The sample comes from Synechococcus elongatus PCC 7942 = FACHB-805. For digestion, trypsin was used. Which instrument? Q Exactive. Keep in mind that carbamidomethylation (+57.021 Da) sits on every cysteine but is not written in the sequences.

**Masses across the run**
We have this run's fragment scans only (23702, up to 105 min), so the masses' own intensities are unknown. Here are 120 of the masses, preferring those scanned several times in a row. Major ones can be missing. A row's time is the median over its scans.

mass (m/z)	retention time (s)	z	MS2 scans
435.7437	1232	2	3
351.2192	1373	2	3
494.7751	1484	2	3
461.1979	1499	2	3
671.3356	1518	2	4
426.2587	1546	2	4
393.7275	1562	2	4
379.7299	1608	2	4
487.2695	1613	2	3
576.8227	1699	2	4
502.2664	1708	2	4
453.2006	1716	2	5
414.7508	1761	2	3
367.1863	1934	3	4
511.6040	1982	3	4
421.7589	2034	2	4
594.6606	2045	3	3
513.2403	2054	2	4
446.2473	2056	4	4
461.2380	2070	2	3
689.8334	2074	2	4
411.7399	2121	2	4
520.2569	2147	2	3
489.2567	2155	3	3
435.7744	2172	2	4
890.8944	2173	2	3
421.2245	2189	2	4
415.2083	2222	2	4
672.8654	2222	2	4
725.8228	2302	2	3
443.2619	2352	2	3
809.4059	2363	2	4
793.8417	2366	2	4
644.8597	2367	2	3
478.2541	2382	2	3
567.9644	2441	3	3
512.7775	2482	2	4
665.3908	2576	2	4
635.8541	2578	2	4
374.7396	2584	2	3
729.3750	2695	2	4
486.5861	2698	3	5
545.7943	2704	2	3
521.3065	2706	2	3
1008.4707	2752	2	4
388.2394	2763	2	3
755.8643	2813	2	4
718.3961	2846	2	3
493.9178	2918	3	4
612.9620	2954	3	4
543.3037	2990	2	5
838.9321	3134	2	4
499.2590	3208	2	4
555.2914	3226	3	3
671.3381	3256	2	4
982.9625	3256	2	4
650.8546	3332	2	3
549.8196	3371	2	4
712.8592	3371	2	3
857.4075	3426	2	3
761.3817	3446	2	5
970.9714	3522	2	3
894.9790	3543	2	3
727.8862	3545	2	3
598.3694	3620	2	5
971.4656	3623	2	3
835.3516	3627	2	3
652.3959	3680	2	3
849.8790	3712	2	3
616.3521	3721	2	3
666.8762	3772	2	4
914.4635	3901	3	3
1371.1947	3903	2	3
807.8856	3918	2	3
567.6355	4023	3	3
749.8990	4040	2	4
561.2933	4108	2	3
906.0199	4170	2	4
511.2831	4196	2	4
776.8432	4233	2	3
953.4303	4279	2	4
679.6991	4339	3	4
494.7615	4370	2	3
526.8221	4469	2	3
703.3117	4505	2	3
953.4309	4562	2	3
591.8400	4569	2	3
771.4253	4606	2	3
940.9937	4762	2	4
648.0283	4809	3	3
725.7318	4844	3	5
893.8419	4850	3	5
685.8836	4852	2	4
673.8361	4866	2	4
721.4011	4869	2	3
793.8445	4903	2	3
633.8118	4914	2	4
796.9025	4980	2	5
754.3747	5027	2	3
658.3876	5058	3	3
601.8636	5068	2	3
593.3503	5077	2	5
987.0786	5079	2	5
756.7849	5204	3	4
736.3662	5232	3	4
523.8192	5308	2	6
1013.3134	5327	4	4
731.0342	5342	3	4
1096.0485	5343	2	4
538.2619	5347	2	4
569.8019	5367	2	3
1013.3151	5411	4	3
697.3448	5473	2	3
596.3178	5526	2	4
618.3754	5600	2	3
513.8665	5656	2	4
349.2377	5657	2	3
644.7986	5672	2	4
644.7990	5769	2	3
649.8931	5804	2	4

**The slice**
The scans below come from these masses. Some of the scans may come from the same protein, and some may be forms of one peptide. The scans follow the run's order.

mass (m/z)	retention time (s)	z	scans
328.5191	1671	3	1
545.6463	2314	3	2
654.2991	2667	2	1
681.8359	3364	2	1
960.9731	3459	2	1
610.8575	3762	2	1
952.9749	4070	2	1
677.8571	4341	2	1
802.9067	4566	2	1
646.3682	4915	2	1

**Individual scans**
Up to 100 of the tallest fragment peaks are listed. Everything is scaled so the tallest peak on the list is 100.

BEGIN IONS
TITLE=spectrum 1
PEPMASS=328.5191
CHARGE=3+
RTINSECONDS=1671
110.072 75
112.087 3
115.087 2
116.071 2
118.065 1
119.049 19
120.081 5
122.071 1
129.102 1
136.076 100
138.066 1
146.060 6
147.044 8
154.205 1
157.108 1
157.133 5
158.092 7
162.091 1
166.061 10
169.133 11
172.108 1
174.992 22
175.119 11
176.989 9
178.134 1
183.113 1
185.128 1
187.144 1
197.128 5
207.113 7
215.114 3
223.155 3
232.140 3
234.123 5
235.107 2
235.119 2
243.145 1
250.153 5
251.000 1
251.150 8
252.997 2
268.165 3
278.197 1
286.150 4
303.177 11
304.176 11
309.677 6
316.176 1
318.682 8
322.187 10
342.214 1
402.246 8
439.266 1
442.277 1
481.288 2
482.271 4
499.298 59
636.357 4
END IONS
Fragment annotation:
ion	m/z
Imm-H	110.07
Imm-R-17	112.09
Imm-Y	136.08
y1-18	157.11
int AI-28	157.13
y1-17	158.09
int PV-28	169.13
y1	175.12
int AI	185.13
int PV	197.13
a2	207.11
y2-17	215.11
int IH-28	223.16
y2	232.14
b4-18(2+)	234.12
b2	235.11
int HP	235.12
y5(2+)	250.15
int IH	251.15
int PVA	268.17
y3-17	286.15
y3	303.18
y6(2+)	318.68
int AIH	322.19
y4	402.25
y5-17	482.27
y5	499.30
y6	636.36
Candidate: YAIHPVAGR
Conf.: 0.99
Source protein: NAD(P) transhydrogenase subunit beta (Synpcc7942_1610, Q31MS9)

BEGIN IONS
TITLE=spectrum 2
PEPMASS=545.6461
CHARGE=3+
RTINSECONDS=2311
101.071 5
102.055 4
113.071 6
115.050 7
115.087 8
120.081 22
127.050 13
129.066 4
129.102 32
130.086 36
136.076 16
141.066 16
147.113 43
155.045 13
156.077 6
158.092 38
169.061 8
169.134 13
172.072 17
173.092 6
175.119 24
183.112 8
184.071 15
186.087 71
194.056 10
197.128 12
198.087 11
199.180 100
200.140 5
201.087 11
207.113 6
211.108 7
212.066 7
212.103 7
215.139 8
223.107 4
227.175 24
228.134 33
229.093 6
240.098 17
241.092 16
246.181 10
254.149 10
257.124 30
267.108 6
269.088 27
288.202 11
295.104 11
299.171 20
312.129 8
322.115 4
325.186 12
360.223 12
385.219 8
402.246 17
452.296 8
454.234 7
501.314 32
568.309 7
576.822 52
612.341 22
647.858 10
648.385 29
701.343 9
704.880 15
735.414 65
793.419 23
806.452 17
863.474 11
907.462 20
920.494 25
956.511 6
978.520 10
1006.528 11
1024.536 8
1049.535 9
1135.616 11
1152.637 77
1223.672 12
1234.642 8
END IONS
Fragment annotation:
ion	m/z
Imm-E	102.06
y1-18	129.10
y1-17	130.09
y1	147.11
a2	199.18
b2	227.18
y2	246.18
int NAA	257.12
int LNA	299.17
y3	360.22
int PVVR	452.30
y10-17(2+)	568.31
y10(2+)	576.82
y11(2+)	612.34
y12(2+)	647.86
y6	701.34
y13(2+)	704.88
y8	956.51
y10-17	1135.62
y10	1152.64
y11	1223.67
Candidate: ILNAAPVVRPEDNVK
Conf.: 0.99
Source protein: Uncharacterized protein (Synpcc7942_1914, Q31LX5)

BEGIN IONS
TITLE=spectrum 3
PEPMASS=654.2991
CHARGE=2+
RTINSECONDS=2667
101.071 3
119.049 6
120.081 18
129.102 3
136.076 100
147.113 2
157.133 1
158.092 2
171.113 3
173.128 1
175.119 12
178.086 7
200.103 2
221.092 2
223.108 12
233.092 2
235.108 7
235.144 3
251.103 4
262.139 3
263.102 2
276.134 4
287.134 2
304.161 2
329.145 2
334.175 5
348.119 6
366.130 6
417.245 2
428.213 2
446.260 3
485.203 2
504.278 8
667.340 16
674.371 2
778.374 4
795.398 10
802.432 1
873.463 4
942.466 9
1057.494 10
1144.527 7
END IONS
Fragment annotation:
ion	m/z
Imm-Q	101.07
Imm-F	120.08
Imm-Y	136.08
y1-17	158.09
y1	175.12
a2	223.11
b2-18	233.09
int DF-28	235.11
b2	251.10
int DF	263.10
int FQ	276.13
y2-17	287.13
y2	304.16
y5(2+)	334.18
b3-18	348.12
b3	366.13
y3	417.25
y4	504.28
y5	667.34
y6-17	778.37
y6	795.40
y7	942.47
y8	1057.49
y9	1144.53
Candidate: YSDFQYSLER
Conf.: 0.99
Source protein: Uncharacterized protein (Synpcc7942_1914, Q31LX5)
Probably co-isolated: LGYVAQEVAIDK (2+, m/z 653.36): y1 147.11, b2 171.11, y2 262.14, y4 446.26, y6 674.37, y7 802.43, y8 873.46

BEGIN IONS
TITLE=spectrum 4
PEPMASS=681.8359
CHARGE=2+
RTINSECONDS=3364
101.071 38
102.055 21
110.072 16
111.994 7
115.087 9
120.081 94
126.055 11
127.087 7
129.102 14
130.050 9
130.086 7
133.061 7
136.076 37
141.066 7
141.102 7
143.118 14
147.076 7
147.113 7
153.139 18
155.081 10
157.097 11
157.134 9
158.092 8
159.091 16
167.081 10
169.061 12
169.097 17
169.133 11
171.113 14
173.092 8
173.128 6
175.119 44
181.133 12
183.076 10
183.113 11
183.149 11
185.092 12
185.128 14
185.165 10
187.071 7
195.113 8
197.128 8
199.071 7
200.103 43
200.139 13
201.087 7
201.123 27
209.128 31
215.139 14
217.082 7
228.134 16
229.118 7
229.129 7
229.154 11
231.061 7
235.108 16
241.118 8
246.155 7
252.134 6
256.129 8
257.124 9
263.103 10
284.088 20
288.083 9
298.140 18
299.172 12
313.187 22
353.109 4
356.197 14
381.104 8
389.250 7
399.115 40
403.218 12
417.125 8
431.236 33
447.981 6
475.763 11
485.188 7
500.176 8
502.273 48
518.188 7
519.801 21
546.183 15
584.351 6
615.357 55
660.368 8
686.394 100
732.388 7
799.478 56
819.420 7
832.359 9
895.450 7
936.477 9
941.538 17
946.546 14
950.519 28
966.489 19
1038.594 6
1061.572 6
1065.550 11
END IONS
Fragment annotation:
ion	m/z
Imm-Q	101.07
a1	102.06
Imm-F	120.08
y1-17	158.09
b2-18	169.06
y1	175.12
b2	187.07
y2-17	229.13
y2	246.16
int AGQ	257.12
b3-18	284.09
int GDD	288.08
int ALAG	313.19
b4-18	399.12
b4	417.13
y4	431.24
y5	502.27
b5-18	546.18
y6	615.36
y7	686.39
y8	799.48
y9	946.55
y10	1061.57
Candidate: EGDDFLALAGQAR
Conf.: 0.99
Source protein: AB hydrolase-1 domain-containing protein (Synpcc7942_0582, Q31QQ5)

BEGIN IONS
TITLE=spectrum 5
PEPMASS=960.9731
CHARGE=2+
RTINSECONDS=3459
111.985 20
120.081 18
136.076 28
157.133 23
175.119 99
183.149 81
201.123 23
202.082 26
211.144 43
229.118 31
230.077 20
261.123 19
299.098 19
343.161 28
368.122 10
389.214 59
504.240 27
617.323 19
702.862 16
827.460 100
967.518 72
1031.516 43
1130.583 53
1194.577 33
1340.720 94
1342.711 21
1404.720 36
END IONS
Fragment annotation:
ion	m/z
Imm-Y	136.08
y1	175.12
int PI-28	183.15
a2	201.12
int NS	202.08
int PI	211.14
b2	229.12
int DN	230.08
b3	343.16
y3	389.21
y4	504.24
y5	617.32
y12(2+)	702.86
y7	827.46
y9-64	967.52
y9	1031.52
y10-64	1130.58
y10	1194.58
y12-64	1340.72
y12	1404.72
Candidate: LDNSSPIYGM(+15.99)PILDVDR
Conf.: 0.99
Source protein: NAD(P) transhydrogenase subunit beta (Synpcc7942_1610, Q31MS9)

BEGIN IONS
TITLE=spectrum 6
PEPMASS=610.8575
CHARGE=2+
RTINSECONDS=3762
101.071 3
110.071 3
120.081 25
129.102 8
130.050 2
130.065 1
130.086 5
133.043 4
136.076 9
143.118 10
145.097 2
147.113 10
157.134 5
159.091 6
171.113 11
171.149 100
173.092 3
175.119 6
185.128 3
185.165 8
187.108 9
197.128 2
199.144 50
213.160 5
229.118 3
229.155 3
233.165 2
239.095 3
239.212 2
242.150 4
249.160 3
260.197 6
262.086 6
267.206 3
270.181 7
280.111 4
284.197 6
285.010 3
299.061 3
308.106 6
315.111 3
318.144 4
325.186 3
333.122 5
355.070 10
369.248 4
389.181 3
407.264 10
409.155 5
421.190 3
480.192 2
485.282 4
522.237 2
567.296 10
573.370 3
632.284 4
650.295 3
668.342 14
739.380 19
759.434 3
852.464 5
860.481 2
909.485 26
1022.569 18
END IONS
Fragment annotation:
ion	m/z
Imm-F	120.08
y1-18	129.10
y1-17	130.09
Imm-C(cam)	133.04
int LG-28	143.12
int AT-28	145.10
y1	147.11
int LA-28	157.13
int LG	171.11
a2	171.15
int AT	173.09
int LA	185.13
int VL-28	185.17
b2	199.14
int VL	213.16
int GLA	242.15
y2	260.20
int TC	262.09
int VLG	270.18
int CF-28	280.11
int LGL	284.20
int CF	308.11
int ATC-18	315.11
int ATC	333.12
b4	369.25
y3	407.26
int TCF	409.16
int CFL	421.19
int ATCF	480.19
int TCFL	522.24
y4	567.30
y5	668.34
y6	739.38
y7	852.46
y8	909.49
y9	1022.57
Candidate: VVLGLATCFLK
Conf.: 0.99
Source protein: Uncharacterized protein (Synpcc7942_1914, Q31LX5)

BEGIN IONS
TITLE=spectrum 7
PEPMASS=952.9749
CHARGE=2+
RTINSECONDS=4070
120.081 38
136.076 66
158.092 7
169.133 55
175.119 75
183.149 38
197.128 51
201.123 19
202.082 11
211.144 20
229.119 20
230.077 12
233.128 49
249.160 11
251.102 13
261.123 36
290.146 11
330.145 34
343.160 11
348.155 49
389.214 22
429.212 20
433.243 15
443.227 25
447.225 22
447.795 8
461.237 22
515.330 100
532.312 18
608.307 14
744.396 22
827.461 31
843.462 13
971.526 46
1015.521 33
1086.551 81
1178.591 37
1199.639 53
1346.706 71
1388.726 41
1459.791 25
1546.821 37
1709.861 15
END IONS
Against scan 5, the neutral mass is about 16.00 Da lighter. The peaks in common include that scan's b2, b3, y1, y3 and y7. Moved by the same mass: scan 5's y9 to 1015.52, y10 to 1178.59, y12 to 1388.73.
Fragment annotation:
ion	m/z
Imm-Y	136.08
y1-17	158.09
y1	175.12
a2	201.12
b2	229.12
y2	290.15
b3	343.16
y3	389.21
int SPIY	461.24
y7	827.46
y9	1015.52
y10	1178.59
y12	1388.73
Candidate: LDNSSPIYGMPILDVDR
Conf.: 0.99
Source protein: NAD(P) transhydrogenase subunit beta (Synpcc7942_1610, Q31MS9)

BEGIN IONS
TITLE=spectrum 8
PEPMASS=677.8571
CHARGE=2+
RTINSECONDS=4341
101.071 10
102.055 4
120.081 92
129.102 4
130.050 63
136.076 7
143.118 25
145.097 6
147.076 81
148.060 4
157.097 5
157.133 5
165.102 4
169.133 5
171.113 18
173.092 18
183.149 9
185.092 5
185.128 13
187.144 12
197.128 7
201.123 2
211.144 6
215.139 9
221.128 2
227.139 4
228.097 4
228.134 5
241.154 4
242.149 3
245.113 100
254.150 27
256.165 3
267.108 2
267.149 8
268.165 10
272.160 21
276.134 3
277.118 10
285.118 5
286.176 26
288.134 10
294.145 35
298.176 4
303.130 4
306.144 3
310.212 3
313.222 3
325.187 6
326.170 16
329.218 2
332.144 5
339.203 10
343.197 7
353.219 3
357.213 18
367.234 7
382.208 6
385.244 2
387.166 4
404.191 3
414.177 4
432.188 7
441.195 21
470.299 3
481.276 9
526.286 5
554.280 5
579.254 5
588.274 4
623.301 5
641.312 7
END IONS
Fragment annotation:
ion	m/z
Imm-E	102.06
y1-18	130.05
a2	145.10
y1	148.06
b2	173.09
y2	245.11
int AIA	256.17
b3-18	268.17
b3	286.18
int LSP	298.18
int PLD	326.17
a4	329.22
y3	332.14
b4-18	339.20
b4	357.21
int PLDD	441.20
b5	470.30
int PLDDL	554.28
int PLDDLS	641.31
Candidate: TAIALPLDDLSPE
Conf.: 0.99
Source protein: Uncharacterized protein (Synpcc7942_1914, Q31LX5)

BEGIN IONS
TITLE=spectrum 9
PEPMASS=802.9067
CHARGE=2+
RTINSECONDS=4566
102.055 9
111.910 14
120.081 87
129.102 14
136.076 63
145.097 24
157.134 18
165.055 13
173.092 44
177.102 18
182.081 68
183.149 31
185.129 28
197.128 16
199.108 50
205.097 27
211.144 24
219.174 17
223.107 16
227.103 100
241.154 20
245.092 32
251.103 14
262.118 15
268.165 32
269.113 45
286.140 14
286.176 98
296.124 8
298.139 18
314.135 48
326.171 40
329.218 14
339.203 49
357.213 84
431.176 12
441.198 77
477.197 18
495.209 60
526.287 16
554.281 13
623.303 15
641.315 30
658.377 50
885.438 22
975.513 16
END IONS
Against scan 8, this peptide measures about 250.10 Da heavier. The peaks in common include scan 8's b2, b3 and b4. Shifted by that mass: scan 8's y2 to 495.21 (y4 here).
Fragment annotation:
ion	m/z
Imm-E	102.06
Imm-Y	136.08
a2	145.10
b2	173.09
y1	182.08
y2-18	251.10
b3-18	268.17
y2	269.11
b3	286.18
int SPE-18	296.12
int SPE	314.14
int PLD	326.17
a4	329.22
b4-18	339.20
b4	357.21
int DDLS	431.18
int PLDD	441.20
y4-18	477.20
y4	495.21
int PLDDL	554.28
int PLDDLS	641.32
Candidate: TAIALPLDDLSPESY
Conf.: 0.90
Source protein: Uncharacterized protein (Synpcc7942_1914, Q31LX5)

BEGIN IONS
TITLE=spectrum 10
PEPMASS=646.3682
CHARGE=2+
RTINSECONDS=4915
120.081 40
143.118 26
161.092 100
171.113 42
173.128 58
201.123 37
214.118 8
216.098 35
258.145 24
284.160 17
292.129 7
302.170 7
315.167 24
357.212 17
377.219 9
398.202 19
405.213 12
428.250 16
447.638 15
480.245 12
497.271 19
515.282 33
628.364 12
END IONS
Fragment annotation:
ion	m/z
Imm-F	120.08
int GL-28	143.12
y2	161.09
int GL	171.11
a2	173.13
b2	201.12
int NV	214.12
int TN	216.10
int SGL	258.15
b3-18	284.16
int FSG	292.13
b3	302.17
int TNV	315.17
int SGLV	357.21
b4-18	398.20
int LFSG	405.21
int LTNV	428.25
b5-18	497.27
b5	515.28
b6	628.36
Candidate: SLTNVLFSGLVAA
Conf.: 0.90
Source protein: NAD(P) transhydrogenase subunit beta (Synpcc7942_1610, Q31MS9)

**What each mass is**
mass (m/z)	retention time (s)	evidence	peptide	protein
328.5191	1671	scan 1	YAIHPVAGR	NAD(P) transhydrogenase subunit beta (Q31MS9)
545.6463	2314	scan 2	ILNAAPVVRPEDNVK	Uncharacterized protein (Q31LX5)
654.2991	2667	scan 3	YSDFQYSLER	Uncharacterized protein (Q31LX5)
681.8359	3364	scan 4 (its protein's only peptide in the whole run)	EGDDFLALAGQAR	AB hydrolase-1 domain-containing protein (Q31QQ5) (rests on one peptide)
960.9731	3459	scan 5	LDNSSPIYGM(+15.99)PILDVDR	NAD(P) transhydrogenase subunit beta (Q31MS9)
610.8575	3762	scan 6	VVLGLATCFLK	Uncharacterized protein (Q31LX5)
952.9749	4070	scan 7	LDNSSPIYGMPILDVDR	NAD(P) transhydrogenase subunit beta (Q31MS9)
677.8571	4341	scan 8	TAIALPLDDLSPE	Uncharacterized protein (Q31LX5)
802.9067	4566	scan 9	TAIALPLDDLSPESY	Uncharacterized protein (Q31LX5)
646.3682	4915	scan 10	SLTNVLFSGLVAA	NAD(P) transhydrogenase subunit beta (Q31MS9)

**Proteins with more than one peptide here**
- Scans 1, 5, 7 and 10: 3 peptides of NAD(P) transhydrogenase subunit beta (Synpcc7942_1610, Q31MS9). These scans cover residues 267-279, 346-354 and 404-420 of its 470 residues.
- Scans 2, 3, 6, 8 and 9: 5 peptides of Uncharacterized protein (Synpcc7942_1914, Q31LX5). These scans cover residues 2-27, 117-126 and 129-143 of its 152 residues.